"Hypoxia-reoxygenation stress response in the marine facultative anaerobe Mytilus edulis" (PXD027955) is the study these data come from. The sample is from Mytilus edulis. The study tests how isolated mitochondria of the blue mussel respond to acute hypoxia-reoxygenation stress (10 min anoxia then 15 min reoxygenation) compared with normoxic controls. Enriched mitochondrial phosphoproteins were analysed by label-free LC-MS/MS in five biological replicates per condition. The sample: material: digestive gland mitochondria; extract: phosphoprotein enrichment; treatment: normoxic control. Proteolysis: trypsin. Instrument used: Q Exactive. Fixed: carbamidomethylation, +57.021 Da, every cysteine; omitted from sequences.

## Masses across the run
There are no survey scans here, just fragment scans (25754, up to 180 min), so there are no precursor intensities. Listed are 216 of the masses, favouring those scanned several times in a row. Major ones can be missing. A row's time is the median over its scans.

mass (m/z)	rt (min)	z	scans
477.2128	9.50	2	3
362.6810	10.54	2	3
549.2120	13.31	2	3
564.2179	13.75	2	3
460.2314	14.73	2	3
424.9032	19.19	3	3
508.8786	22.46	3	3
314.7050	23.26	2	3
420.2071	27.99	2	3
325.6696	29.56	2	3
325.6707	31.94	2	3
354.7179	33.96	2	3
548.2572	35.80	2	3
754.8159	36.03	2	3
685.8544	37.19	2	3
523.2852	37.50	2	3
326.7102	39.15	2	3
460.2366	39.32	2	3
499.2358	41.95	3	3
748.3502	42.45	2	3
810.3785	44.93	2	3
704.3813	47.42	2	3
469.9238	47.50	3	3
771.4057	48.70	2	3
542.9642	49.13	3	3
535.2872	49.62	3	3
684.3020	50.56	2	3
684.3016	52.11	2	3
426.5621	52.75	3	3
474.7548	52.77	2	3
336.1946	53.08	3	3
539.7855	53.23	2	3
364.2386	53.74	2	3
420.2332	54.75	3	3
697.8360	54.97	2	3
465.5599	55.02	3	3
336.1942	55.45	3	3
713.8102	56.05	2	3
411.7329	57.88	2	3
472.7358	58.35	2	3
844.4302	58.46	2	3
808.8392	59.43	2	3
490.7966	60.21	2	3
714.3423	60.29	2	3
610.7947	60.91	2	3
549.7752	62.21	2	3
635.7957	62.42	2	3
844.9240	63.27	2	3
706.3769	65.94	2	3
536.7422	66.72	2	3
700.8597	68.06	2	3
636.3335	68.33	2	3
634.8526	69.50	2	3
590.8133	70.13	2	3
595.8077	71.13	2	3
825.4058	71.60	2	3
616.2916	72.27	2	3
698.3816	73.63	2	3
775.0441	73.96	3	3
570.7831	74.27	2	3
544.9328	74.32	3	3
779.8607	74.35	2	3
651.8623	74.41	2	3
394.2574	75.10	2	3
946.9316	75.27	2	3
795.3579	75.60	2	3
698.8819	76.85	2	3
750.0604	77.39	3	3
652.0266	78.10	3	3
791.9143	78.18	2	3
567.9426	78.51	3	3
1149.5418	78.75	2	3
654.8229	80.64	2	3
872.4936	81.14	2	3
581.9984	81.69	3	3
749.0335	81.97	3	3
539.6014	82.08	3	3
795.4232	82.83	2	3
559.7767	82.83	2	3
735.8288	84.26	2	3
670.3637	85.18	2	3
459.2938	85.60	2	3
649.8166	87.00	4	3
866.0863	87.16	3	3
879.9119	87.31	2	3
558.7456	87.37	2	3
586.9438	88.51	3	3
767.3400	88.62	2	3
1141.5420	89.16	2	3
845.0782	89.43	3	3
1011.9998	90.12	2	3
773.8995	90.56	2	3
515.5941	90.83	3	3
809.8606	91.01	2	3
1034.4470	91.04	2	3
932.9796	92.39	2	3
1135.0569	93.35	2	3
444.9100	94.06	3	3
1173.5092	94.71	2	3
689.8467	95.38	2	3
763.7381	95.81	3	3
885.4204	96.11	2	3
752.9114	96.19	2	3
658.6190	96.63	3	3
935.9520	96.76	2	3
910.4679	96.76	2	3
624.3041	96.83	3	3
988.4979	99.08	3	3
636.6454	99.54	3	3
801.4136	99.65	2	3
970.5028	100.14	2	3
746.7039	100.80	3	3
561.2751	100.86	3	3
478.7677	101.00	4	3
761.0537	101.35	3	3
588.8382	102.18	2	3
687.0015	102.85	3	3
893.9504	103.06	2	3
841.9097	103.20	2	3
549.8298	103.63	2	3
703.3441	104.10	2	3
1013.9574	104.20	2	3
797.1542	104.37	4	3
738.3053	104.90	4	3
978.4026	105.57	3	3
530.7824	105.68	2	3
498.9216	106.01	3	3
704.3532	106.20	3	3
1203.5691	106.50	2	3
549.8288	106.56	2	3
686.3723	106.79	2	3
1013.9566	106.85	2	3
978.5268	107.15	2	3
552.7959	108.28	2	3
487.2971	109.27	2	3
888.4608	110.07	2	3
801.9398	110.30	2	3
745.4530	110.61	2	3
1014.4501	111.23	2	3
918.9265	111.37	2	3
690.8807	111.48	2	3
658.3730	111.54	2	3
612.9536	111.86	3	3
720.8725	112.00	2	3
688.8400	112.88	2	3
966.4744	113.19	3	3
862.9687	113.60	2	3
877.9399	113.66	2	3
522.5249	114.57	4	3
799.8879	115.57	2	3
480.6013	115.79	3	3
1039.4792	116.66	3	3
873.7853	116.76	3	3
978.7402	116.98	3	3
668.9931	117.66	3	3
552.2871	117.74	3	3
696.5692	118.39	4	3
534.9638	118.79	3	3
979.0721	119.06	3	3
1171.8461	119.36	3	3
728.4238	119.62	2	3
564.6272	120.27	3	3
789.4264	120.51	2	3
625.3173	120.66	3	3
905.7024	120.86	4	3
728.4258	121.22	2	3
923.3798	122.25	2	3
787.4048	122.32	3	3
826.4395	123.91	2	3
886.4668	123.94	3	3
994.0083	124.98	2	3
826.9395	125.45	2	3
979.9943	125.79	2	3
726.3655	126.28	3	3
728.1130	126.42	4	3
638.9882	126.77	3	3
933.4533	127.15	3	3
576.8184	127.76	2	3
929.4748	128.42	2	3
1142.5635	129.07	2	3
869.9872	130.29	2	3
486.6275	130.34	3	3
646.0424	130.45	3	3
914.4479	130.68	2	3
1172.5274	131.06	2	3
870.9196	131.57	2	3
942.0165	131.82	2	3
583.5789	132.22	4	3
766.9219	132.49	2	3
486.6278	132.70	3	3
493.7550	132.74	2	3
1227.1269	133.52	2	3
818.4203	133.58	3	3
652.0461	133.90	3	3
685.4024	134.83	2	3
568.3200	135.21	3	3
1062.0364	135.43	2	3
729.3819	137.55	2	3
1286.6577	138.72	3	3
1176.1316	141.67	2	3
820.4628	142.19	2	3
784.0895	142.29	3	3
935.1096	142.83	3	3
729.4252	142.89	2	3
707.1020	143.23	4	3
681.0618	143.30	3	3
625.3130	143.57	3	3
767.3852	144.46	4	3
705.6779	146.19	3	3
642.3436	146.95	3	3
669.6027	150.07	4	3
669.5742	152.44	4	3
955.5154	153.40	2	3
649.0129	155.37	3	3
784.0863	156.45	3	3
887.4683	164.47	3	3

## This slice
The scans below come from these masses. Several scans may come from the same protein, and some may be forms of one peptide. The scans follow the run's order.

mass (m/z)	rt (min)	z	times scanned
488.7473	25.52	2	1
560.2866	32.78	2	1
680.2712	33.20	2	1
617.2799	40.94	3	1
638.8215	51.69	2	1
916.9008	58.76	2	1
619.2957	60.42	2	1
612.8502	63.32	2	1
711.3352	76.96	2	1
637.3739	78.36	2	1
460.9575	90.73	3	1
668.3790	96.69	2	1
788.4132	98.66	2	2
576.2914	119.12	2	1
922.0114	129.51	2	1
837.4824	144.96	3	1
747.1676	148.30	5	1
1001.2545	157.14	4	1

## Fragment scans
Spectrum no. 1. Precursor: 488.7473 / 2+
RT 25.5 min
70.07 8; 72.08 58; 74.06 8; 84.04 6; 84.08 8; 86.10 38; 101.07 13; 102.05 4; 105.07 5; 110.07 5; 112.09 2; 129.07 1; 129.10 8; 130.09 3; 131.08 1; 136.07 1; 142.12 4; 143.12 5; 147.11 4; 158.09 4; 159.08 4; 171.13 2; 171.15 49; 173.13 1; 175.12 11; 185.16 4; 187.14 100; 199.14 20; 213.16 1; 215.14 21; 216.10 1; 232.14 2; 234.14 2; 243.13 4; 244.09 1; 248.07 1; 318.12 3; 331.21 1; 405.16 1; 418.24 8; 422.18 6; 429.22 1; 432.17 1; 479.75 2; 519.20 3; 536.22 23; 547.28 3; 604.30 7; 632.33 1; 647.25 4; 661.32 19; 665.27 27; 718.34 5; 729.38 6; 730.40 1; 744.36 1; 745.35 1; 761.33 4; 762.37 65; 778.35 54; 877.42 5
Shortlist:
1. VVLENSCR 99%
Protein: ELMO1 (MEDL_18396, A0A8S3R6S7)
Annotated peaks: 72.08 imm V, 84.04 imm E-H2O, 86.10 imm L/I, 102.05 imm E, 112.09 imm R-NH3, 158.09 y1-NH3, 171.15 a2, 175.12 y1, 185.16 int(VL-CO), 199.14 b2, 213.16 int(VL), 215.14 int(LE-CO), 216.10 int(EN-CO), 243.13 int(LE), 244.09 int(EN), 248.07 int(SC), 318.12 y2-NH3, 405.16 y3-NH3, 422.18 y3, 519.20 y4-NH3, 536.22 y4, 647.25 y5-H2O, 665.27 y5, 761.33 y6-NH3, 778.35 y6, 877.42 y7

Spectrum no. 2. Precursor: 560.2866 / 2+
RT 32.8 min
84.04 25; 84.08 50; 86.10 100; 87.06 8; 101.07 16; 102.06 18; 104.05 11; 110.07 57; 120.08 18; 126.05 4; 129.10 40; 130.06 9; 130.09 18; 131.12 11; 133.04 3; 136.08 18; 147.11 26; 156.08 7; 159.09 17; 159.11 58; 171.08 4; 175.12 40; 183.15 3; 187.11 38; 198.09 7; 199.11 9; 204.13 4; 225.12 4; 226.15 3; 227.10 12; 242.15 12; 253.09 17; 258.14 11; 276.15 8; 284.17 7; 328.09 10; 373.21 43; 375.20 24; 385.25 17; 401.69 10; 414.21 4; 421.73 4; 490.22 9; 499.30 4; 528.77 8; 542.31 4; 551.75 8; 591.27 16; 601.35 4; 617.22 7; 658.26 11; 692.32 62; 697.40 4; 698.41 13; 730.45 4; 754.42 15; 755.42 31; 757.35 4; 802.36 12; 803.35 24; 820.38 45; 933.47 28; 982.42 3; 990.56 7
Shortlist:
1. SVIQTTN(+0.98)AER 99%
Protein: Phosphoacetylglucosamine mutase (MEDL_64208, A0A8S3VCR9)
Annotated peaks: 84.04 imm E-H2O, 86.10 imm L/I, 101.07 imm Q, 102.06 imm E, 159.11 a2, 175.12 y1, 187.11 b2, 242.15 int(IQ), 375.20 y3, 401.69 y7-H2O++, 490.22 y4, 591.27 y5, 692.32 y6, 802.36 y7-H2O, 803.35 y7-NH3, 820.38 y7, 933.47 y8

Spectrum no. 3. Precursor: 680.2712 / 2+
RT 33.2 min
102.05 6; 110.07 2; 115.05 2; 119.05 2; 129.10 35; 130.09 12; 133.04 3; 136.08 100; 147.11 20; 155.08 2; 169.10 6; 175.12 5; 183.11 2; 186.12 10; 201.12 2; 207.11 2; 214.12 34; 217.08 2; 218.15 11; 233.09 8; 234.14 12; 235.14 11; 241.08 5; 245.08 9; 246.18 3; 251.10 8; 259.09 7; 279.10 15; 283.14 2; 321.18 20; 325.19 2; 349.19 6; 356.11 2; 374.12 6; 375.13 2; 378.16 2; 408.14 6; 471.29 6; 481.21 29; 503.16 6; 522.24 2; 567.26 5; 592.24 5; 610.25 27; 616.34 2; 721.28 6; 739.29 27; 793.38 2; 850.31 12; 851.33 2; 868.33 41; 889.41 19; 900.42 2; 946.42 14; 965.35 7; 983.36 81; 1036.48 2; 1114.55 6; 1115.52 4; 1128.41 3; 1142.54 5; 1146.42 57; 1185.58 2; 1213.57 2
Shortlist:
1. GGVYDEEECSSK 99%
Protein: CTSL (MEDL_26167, A0A8S3RUK0)
Annotated peaks: 102.05 imm E, 115.05 b2, 129.10 y1-H2O, 130.09 y1-NH3, 133.04 imm C(cam), 136.08 imm Y, 147.11 y1, 186.12 a3, 214.12 b3, 217.08 int(DE-CO), 234.14 y2, 241.08 int(EE-H2O), 245.08 int(DE), 251.10 int(YD-CO), 259.09 int(EE), 279.10 int(YD), 321.18 y3, 356.11 int(DEE-H2O), 374.12 int(DEE), 378.16 int(VYD), 408.14 int(YDE), 481.21 y4, 503.16 int(DEEE), 592.24 y5-H2O, 610.25 y5, 721.28 y6-H2O, 739.29 y6, 868.33 y7, 965.35 y8-H2O, 983.36 y8, 1128.41 y9-H2O, 1146.42 y9

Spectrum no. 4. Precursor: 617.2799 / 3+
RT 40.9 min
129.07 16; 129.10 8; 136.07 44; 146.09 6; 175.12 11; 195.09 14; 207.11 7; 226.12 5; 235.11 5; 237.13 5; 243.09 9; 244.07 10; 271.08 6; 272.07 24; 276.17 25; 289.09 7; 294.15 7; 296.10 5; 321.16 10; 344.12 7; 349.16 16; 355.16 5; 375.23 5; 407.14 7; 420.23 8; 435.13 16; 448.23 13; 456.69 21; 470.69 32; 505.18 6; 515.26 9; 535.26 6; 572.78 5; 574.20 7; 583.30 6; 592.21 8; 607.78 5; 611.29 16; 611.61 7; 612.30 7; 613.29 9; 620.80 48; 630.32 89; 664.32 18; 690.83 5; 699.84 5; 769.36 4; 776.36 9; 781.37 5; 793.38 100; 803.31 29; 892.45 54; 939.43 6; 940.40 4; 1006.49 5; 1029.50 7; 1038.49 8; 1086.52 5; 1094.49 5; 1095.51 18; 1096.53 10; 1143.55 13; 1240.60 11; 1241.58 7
Shortlist:
1. QCYASPGGHVYPQETR 99%
Protein: Thioredoxin peroxidase (MEDL_43228, A0A8S3T933)
Annotated peaks: 136.07 imm Y, 175.12 y1, 195.09 int(GH), 207.11 int(YA-CO), 226.12 int(PQ), 235.11 int(YA), 237.13 int(HV), 271.08 b2-H2O, 272.07 b2-NH3, 276.17 y2, 289.09 b2, 294.15 int(GHV), 349.16 int(PGGH), 355.16 int(PQE), 435.13 b3-NH3, 448.23 int(PGGHV), 470.69 b9-H2O++, 505.18 b4-H2O, 515.26 y8++, 592.21 b5-H2O, 612.30 y5-H2O, 613.29 y5-NH3, 620.80 y11++, 630.32 y5, 664.32 y12++, 690.83 y13-H2O++, 699.84 y13++, 776.36 y6-NH3, 781.37 y14++, 793.38 y6, 803.31 b8-H2O, 892.45 y7, 1029.50 y8, 1086.52 y9, 1143.55 y10, 1240.60 y11

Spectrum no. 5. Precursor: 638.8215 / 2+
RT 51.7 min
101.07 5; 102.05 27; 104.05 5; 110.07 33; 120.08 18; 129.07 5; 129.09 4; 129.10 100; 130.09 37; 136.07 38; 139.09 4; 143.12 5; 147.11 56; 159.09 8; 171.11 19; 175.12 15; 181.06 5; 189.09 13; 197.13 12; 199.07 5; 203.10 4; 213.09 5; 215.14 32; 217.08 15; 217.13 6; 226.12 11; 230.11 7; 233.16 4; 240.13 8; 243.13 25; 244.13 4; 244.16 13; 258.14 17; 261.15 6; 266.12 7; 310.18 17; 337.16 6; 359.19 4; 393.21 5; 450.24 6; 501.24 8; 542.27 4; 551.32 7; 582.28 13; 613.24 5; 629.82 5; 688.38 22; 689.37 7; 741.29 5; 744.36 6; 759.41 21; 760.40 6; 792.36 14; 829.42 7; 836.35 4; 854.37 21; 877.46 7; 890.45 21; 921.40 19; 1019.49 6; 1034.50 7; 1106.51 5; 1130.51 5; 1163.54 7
Shortlist:
1. LGSEMAHQLYK 99%
Protein: ELMO1 (MEDL_18396, A0A8S3R6S7)
Annotated peaks: 101.07 imm Q, 102.05 imm E, 104.05 imm M, 110.07 imm H, 129.10 y1-H2O, 130.09 y1-NH3, 136.07 imm Y, 143.12 a2, 147.11 y1, 171.11 b2, 189.09 int(SE-CO), 199.07 int(SE-H2O), 217.08 int(SE), 240.13 b3-H2O, 258.14 b3, 266.12 int(HQ), 310.18 y2, 501.24 y8-H2O++, 542.27 int(HQLY), 551.32 y4, 582.28 y10++, 629.82 precursor-H2O++, 688.38 y5, 759.41 y6, 854.37 b8, 890.45 y7, 1019.49 y8, 1106.51 y9, 1130.51 b10, 1163.54 y10

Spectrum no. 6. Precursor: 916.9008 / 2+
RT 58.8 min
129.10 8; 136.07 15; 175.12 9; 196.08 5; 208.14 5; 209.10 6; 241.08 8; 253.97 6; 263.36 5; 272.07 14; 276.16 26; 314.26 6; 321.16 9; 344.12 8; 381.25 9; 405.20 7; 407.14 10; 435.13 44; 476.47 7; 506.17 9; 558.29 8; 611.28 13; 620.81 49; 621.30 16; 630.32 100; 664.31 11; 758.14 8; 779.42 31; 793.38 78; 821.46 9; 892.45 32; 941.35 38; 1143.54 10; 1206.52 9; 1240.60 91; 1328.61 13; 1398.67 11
Relative to scan 4, this peptide measures about 17.03 Da lighter. Recurring here: scan 4's y2, y5, y6, y7, y10, y11, y11++ and y12++. Moved by the same mass: that scan's b2 to 272.07.
Shortlist:
1. (-17.03)-QCYASPGGHVYPQETR 99%
Protein: Thioredoxin peroxidase (MEDL_43228, A0A8S3T933)
Annotated peaks: 136.07 imm Y, 175.12 y1, 272.07 b2, 276.16 y2, 405.20 y3, 407.14 a3, 435.13 b3, 506.17 b4, 620.81 y11++, 630.32 y5, 664.31 y12++, 793.38 y6, 892.45 y7, 941.35 b9, 1143.54 y10, 1240.60 y11, 1398.67 y13

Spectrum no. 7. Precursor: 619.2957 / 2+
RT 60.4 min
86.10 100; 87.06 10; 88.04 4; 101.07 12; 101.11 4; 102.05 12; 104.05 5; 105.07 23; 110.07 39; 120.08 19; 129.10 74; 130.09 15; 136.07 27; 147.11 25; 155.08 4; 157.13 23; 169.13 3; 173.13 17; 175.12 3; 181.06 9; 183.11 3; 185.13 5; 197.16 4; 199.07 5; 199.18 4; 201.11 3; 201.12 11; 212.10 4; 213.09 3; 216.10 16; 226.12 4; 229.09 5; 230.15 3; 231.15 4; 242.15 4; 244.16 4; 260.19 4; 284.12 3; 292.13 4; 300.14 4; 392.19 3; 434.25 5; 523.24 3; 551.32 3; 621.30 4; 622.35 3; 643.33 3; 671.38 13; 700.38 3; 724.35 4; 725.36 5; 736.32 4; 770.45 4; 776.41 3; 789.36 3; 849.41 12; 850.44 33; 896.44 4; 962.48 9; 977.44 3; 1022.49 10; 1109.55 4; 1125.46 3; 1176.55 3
Shortlist:
1. SQGDPMAYQLK 99%
Protein: ELMO1 (MEDL_18396, A0A8S3R6S7)
Annotated peaks: 86.10 imm L/I, 88.04 imm D, 101.07 imm Q, 101.11 imm K, 104.05 imm M, 129.10 y1-H2O, 130.09 y1-NH3, 136.07 imm Y, 147.11 y1, 199.07 b2-NH3, 216.10 b2, 260.19 y2, 300.14 int(PMA), 551.32 y4, 622.35 y5, 850.44 y7, 1022.49 y9

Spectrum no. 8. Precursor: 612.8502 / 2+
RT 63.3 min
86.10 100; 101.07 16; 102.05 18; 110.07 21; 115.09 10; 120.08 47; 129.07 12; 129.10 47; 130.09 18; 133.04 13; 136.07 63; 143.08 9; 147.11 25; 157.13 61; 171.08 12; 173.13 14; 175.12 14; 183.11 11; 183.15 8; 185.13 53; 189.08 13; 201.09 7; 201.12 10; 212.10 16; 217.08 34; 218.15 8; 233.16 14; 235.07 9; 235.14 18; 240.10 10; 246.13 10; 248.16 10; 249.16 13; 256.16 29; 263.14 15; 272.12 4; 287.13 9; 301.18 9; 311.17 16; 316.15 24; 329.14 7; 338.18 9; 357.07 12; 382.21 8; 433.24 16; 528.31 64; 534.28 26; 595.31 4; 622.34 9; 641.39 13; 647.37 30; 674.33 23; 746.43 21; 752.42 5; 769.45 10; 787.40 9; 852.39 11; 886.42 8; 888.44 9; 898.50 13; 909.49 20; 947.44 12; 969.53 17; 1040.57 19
Shortlist:
1. ALAAEQLPNVAK 99%
Protein: Vesicle transport protein USE1 (MEDL_27845, A0A8S3S6J3)
Annotated peaks: 86.10 imm L/I, 101.07 imm Q, 102.05 imm E, 129.10 y1-H2O, 130.09 y1-NH3, 147.11 y1, 157.13 a2, 185.13 b2, 201.12 y2-NH3, 218.15 y2, 256.16 b3, 272.12 int(AAE), 311.17 int(PNV), 329.14 int(AEQ), 382.21 int(PNVA), 528.31 y5, 641.39 y6, 769.45 y7, 898.50 y8, 969.53 y9, 1040.57 y10
Likely co-fragmented peptide: LYCIGGCVGPK, charge 2, m/z 612.30; its peaks: 301.18 y3, 674.33 y7, 787.40 y8, 947.44 y9

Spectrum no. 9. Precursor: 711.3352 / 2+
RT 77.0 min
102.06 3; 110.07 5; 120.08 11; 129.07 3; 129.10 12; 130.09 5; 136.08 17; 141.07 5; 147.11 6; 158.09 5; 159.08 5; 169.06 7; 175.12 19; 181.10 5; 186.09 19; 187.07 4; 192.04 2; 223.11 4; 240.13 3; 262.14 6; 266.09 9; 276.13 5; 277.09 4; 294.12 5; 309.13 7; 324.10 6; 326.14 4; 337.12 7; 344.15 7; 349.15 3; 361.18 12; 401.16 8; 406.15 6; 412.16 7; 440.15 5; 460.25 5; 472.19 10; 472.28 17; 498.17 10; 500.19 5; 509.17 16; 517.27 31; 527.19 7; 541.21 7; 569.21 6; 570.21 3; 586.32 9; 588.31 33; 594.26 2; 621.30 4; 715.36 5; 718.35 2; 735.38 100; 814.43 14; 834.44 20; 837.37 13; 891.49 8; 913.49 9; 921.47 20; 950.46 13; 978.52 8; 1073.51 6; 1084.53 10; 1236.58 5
Shortlist:
1. GQYCVVENPLDK 90%
Protein: Major vault protein (MEDL_12087, A0A8S3QQT6)
Annotated peaks: 102.06 imm E, 129.10 y1-H2O, 130.09 y1-NH3, 136.08 imm Y, 147.11 y1, 158.09 a2, 169.06 b2-NH3, 186.09 b2, 262.14 y2, 349.15 b3, 472.28 y4, 509.17 b4, 586.32 y5, 715.36 y6, 814.43 y7, 913.49 y8, 1073.51 y9, 1236.58 y10

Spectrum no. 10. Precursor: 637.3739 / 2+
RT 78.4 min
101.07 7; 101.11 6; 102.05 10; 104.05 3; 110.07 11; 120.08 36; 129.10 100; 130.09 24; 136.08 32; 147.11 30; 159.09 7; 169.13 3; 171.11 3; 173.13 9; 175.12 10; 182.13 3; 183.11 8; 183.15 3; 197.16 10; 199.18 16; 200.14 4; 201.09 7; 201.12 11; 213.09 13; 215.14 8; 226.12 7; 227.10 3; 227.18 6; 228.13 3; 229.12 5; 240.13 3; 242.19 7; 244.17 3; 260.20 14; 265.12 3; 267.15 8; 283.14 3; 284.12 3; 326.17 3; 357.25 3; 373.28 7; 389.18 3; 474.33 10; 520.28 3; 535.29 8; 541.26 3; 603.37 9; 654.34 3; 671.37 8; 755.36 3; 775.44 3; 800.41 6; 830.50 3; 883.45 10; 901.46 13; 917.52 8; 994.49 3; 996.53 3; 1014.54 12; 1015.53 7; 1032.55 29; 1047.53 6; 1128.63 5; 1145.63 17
Shortlist:
1. KLDSNIETLLK 99%
Protein: Major vault protein (MEDL_12087, A0A8S3QQT6)
Annotated peaks: 101.11 a1, 102.05 imm E, 129.10 y1-H2O, 130.09 y1-NH3, 147.11 y1, 242.19 b2, 260.20 y2, 373.28 y3, 474.33 y4, 541.26 b5-NH3, 603.37 y5, 654.34 b6-NH3, 671.37 b6, 800.41 b7, 830.50 y7, 883.45 b8-H2O, 901.46 b8, 917.52 y8, 996.53 b9-H2O, 1014.54 b9, 1015.53 y9-NH3, 1032.55 y9, 1145.63 y10

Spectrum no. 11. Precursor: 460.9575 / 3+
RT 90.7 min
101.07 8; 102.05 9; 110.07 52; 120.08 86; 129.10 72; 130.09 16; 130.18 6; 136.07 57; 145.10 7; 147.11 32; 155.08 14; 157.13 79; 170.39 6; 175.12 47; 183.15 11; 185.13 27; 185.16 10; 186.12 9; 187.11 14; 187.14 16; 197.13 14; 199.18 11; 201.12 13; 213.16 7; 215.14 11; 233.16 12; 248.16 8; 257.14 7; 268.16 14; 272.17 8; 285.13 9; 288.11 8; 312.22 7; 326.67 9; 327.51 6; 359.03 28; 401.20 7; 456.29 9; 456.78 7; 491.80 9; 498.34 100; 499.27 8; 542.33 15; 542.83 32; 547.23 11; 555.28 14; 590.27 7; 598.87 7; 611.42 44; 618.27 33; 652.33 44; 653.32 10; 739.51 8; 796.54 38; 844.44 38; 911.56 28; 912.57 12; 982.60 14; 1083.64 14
Shortlist:
1. IAITADGKLPLLR 99%
Protein: ELMO1 (MEDL_18396, A0A8S3R6S7)
Annotated peaks: 157.13 a2, 175.12 y1, 185.13 b2, 401.20 int(ITAD), 456.29 y8++, 491.80 y9++, 498.34 y4, 542.33 y10++, 598.87 y11++, 611.42 y5, 739.51 y6, 796.54 y7, 911.56 y8, 982.60 y9, 1083.64 y10

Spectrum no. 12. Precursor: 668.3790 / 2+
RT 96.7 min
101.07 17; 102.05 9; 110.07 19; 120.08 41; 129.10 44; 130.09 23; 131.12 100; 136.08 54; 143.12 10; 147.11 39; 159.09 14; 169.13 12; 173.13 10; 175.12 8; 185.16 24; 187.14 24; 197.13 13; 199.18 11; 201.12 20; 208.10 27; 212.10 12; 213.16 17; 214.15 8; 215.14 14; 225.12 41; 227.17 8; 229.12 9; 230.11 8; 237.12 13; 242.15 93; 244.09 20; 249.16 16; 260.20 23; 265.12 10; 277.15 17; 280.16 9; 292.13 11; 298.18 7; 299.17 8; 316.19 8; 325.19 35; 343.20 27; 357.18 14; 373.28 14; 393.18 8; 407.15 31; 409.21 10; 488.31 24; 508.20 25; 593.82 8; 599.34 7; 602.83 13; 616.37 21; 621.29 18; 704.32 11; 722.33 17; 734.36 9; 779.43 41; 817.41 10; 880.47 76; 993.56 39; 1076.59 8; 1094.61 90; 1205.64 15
Shortlist:
1. LQTLTYQDILK 99%
Protein: ELMO1 (MEDL_18396, A0A8S3R6S7)
Annotated peaks: 101.07 imm Q, 129.10 y1-H2O, 130.09 y1-NH3, 136.08 imm Y, 147.11 y1, 187.14 int(TL-CO), 197.13 int(TL-H2O), 199.18 int(IL-CO), 201.12 int(DI-CO), 212.10 int(QT-H2O), 214.15 a2, 215.14 int(TL), 225.12 b2-NH3, 227.17 int(IL), 229.12 int(DI), 230.11 int(QT), 237.12 int(TY-CO), 242.15 b2, 244.09 int(QD), 260.20 y2, 265.12 int(TY), 292.13 int(YQ), 298.18 int(TLT-H2O), 316.19 int(TLT), 325.19 b3-H2O, 343.20 b3, 357.18 int(QDI), 373.28 y3, 393.18 int(TYQ), 407.15 int(YQD), 488.31 y4, 508.20 int(TYQD), 599.34 y5-NH3, 602.83 y10-H2O++, 616.37 y5, 779.43 y6, 880.47 y7, 993.56 y8, 1076.59 y9-H2O, 1094.61 y9, 1205.64 y10-NH3

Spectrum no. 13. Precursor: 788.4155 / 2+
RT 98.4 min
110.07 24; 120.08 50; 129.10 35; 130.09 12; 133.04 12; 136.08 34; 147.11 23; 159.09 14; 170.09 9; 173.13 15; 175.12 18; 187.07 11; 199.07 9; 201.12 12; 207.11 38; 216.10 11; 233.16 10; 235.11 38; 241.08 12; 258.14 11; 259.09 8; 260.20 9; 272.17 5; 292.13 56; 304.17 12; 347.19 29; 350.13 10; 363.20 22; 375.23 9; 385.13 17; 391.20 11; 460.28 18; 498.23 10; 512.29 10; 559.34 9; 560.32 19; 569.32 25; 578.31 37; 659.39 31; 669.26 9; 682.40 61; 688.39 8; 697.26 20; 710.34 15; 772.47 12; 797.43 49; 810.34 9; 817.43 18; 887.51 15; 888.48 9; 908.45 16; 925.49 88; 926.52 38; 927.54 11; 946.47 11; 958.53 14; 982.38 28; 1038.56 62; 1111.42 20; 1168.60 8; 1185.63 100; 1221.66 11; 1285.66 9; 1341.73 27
Shortlist:
1. AYGVFLQDLGHSLR 99%
Protein: Thioredoxin peroxidase (MEDL_43228, A0A8S3T933)
Annotated peaks: 110.07 imm H, 120.08 imm F, 136.08 imm Y, 173.13 int(SL-CO), 175.12 y1, 201.12 int(SL), 207.11 a2, 235.11 b2, 292.13 b3, 304.17 int(GVF), 363.20 a4, 375.23 y3, 391.20 b4, 512.29 y4, 569.32 y5, 682.40 y6, 797.43 y7, 908.45 y8-NH3, 925.49 y8, 1038.56 y9, 1185.63 y10, 1341.73 y12

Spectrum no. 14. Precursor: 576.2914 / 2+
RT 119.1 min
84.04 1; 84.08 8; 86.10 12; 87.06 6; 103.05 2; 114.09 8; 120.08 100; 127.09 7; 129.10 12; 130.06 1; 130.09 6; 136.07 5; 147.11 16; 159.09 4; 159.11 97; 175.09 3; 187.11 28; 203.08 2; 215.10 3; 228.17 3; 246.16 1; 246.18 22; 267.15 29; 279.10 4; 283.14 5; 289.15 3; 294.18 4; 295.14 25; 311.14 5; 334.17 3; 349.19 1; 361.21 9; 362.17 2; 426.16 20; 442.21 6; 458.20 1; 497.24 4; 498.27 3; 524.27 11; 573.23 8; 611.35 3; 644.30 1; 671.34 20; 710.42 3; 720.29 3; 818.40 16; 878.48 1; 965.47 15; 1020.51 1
Shortlist:
1. SVFFFYDVK 99%
Protein: Uncharacterized protein (MEDL_54232, A0A8S3UHV9)
Annotated peaks: 84.08 imm K-NH3, 120.08 imm F, 129.10 y1-H2O, 130.09 y1-NH3, 136.07 imm Y, 147.11 y1, 159.11 a2, 187.11 b2, 215.10 int(DV), 228.17 y2-H2O, 246.18 y2, 267.15 int(FF-CO), 279.10 int(YD), 283.14 int(FY-CO), 295.14 int(FF), 311.14 int(FY), 334.17 b3, 361.21 y3, 426.16 int(FYD), 442.21 int(FFF), 524.27 y4, 573.23 int(FFYD), 671.34 y5, 818.40 y6, 965.47 y7

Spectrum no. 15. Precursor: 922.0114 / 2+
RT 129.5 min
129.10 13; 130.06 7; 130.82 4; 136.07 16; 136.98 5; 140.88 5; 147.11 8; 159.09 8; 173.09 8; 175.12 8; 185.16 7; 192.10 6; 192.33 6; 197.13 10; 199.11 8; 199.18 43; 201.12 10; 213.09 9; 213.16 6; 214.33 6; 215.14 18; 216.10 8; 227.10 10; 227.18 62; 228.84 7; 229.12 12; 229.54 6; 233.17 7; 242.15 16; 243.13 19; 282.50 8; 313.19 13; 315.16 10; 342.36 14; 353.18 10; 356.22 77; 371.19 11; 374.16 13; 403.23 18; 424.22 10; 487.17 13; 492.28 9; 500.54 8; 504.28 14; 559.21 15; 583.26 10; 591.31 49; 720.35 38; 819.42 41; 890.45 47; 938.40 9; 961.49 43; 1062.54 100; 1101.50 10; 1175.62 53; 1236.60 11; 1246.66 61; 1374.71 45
Shortlist:
1. LLELQAITAAVESTGQAK 99%
Protein: Major vault protein (MEDL_12087, A0A8S3QQT6)
Annotated peaks: 129.10 y1-H2O, 147.11 y1, 173.09 int(TA), 197.13 int(IT-H2O), 199.18 a2, 201.12 y2-NH3, 215.14 int(IT), 227.18 b2, 229.12 int(VE), 242.15 int(LQ), 243.13 int(LE), 313.19 int(LQA), 353.18 int(ELQ-H2O), 356.22 b3, 371.19 int(ELQ), 403.23 y4, 504.28 y5, 591.31 y6, 720.35 y7, 819.42 y8, 890.45 y9, 961.49 y10, 1062.54 y11, 1175.62 y12, 1246.66 y13, 1374.71 y14

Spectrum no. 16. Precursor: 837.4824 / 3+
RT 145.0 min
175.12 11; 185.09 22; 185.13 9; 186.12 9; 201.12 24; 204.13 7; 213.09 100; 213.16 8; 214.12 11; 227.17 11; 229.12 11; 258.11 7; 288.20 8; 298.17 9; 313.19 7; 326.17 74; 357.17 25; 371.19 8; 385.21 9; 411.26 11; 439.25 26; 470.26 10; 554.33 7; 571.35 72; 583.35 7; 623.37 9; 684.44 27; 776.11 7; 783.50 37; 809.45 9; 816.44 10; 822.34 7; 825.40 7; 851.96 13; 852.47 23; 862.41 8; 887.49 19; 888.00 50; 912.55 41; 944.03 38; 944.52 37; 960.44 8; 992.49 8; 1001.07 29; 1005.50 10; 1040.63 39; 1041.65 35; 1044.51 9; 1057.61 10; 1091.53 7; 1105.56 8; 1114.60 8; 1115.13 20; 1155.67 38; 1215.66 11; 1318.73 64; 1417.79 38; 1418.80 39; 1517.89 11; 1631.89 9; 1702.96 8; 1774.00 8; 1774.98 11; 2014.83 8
Shortlist:
1. LAPDIILAADVVYDKEVIPSLVR selected as M+1 99%
Protein: EEF2KMT (MEDL_50389, A0A8S3U2W7)
Annotated peaks: 175.12 y1, 185.13 b2, 258.11 int(AAD), 298.17 int(IPS), 326.17 int(PDI), 357.17 int(AADV), 371.19 int(LAAD), 385.21 int(ADVV), 411.26 int(IPSL), 439.25 int(PDII), 554.33 y5-NH3, 571.35 y5, 623.37 b6, 684.44 y6, 783.50 y7, 816.44 y14++, 851.96 y15++, 852.47 y15++ isotope, 887.49 y16++, 912.55 y8, 944.03 y17++, 1040.63 y9, 1155.67 y10, 1318.73 y11, 1417.79 y12, 1418.80 y12 isotope, 1631.89 y14

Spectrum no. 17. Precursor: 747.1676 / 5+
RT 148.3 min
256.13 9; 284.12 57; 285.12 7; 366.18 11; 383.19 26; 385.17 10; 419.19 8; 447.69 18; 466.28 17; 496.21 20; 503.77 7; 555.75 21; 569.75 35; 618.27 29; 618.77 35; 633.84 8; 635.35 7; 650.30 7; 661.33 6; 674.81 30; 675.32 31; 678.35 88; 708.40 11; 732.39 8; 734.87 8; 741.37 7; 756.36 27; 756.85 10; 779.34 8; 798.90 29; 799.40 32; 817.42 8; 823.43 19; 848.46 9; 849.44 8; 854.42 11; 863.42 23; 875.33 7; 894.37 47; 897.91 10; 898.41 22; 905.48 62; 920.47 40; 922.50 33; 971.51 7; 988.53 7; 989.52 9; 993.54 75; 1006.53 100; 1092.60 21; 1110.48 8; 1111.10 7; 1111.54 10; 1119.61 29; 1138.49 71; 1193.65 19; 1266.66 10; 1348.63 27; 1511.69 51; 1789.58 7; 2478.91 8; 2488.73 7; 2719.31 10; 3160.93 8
Shortlist:
1. DIHFHEDPFPLYPGEVLEGASDFLTGGLPDYKR 99%
Protein: Major vault protein (MEDL_12087, A0A8S3QQT6)
Annotated peaks: 284.12 int(PGE), 366.18 b3, 383.19 int(PGEV), 447.69 b7++, 466.28 y3, 496.21 b8++, 503.77 y9++, 569.75 b9++, 618.27 b10++, 618.77 b10++ isotope, 633.84 y11++, 650.30 b5, 661.33 y5-NH3, 674.81 b11++, 675.32 b11++ isotope, 678.35 y5, 734.87 y13++, 779.34 b6, 798.90 y15++, 799.40 y15++ isotope, 848.46 y7, 854.42 y16-H2O++, 863.42 y16++, 894.37 b7, 897.91 b15++, 905.48 y8, 988.53 y9-H2O, 1006.53 y9, 1119.61 y10, 1138.49 b9, 1266.66 y11, 1348.63 b11, 1511.69 b12

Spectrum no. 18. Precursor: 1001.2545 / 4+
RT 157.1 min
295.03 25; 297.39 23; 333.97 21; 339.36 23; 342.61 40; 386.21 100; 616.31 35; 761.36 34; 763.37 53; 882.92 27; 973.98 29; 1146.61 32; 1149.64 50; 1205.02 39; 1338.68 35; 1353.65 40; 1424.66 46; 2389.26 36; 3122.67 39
Shortlist:
1. GIDQNRPLAAIIQDIASEWDLANAADYALQFTEPNR selected as M+2 55%
2. other 45%
Protein: ELMO1 (MEDL_18396, A0A8S3R6S7), if the peptide is right
Annotated peaks: 386.21 y3, 616.31 y5, 763.37 y6, 1149.64 b11, 1353.65 y11, 1424.66 y12

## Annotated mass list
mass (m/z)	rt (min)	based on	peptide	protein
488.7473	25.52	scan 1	VVLENSCR	ELMO1 (A0A8S3R6S7)
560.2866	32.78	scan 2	SVIQTTN(+0.98)AER	Phosphoacetylglucosamine mutase (A0A8S3VCR9)
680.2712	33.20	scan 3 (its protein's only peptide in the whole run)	GGVYDEEECSSK	CTSL (A0A8S3RUK0) (rests on one peptide)
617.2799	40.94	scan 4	QCYASPGGHVYPQETR	Thioredoxin peroxidase (A0A8S3T933)
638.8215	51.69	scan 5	LGSEMAHQLYK	ELMO1 (A0A8S3R6S7)
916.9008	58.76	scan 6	(-17.03)-QCYASPGGHVYPQETR	Thioredoxin peroxidase (A0A8S3T933)
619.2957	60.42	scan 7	SQGDPMAYQLK	ELMO1 (A0A8S3R6S7)
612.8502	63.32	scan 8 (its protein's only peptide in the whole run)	ALAAEQLPNVAK	Vesicle transport protein USE1 (A0A8S3S6J3) (rests on one peptide)
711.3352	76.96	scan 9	GQYCVVENPLDK	Major vault protein (A0A8S3QQT6)
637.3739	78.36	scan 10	KLDSNIETLLK	Major vault protein (A0A8S3QQT6)
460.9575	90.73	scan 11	IAITADGKLPLLR	ELMO1 (A0A8S3R6S7)
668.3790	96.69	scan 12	LQTLTYQDILK	ELMO1 (A0A8S3R6S7)
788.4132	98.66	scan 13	AYGVFLQDLGHSLR	Thioredoxin peroxidase (A0A8S3T933)
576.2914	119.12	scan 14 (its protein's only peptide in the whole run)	SVFFFYDVK	Uncharacterized protein (A0A8S3UHV9) (rests on one peptide)
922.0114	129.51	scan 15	LLELQAITAAVESTGQAK	Major vault protein (A0A8S3QQT6)
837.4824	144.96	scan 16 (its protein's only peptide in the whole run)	LAPDIILAADVVYDKEVIPSLVR selected as M+1	EEF2KMT (A0A8S3U2W7) (rests on one peptide)
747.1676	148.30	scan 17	DIHFHEDPFPLYPGEVLEGASDFLTGGLPDYKR	Major vault protein (A0A8S3QQT6)
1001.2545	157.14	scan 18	GIDQNRPLAAIIQDIASEWDLANAADYALQFTEPNR selected as M+2 (uncertain)	ELMO1 (A0A8S3R6S7), if the peptide is right

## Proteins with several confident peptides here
- Scans 1, 5, 7, 11 and 12: 5 peptides of ELMO1 (MEDL_18396, A0A8S3R6S7). These scans cover residues 37-49, 166-176, 307-317, 376-383 and 484-494 of its 705 residues. Scan 18 may belong here too.
- Scans 4, 6 and 13: 2 peptides of Thioredoxin peroxidase (MEDL_43228, A0A8S3T933). These scans cover residues 35-50 and 170-183 of its 257 residues.
- Scans 9, 10, 15 and 17: 4 peptides of Major vault protein (MEDL_12087, A0A8S3QQT6). These scans cover residues 815-847, 1018-1029, 1158-1168 and 1416-1433 of its 1565 residues.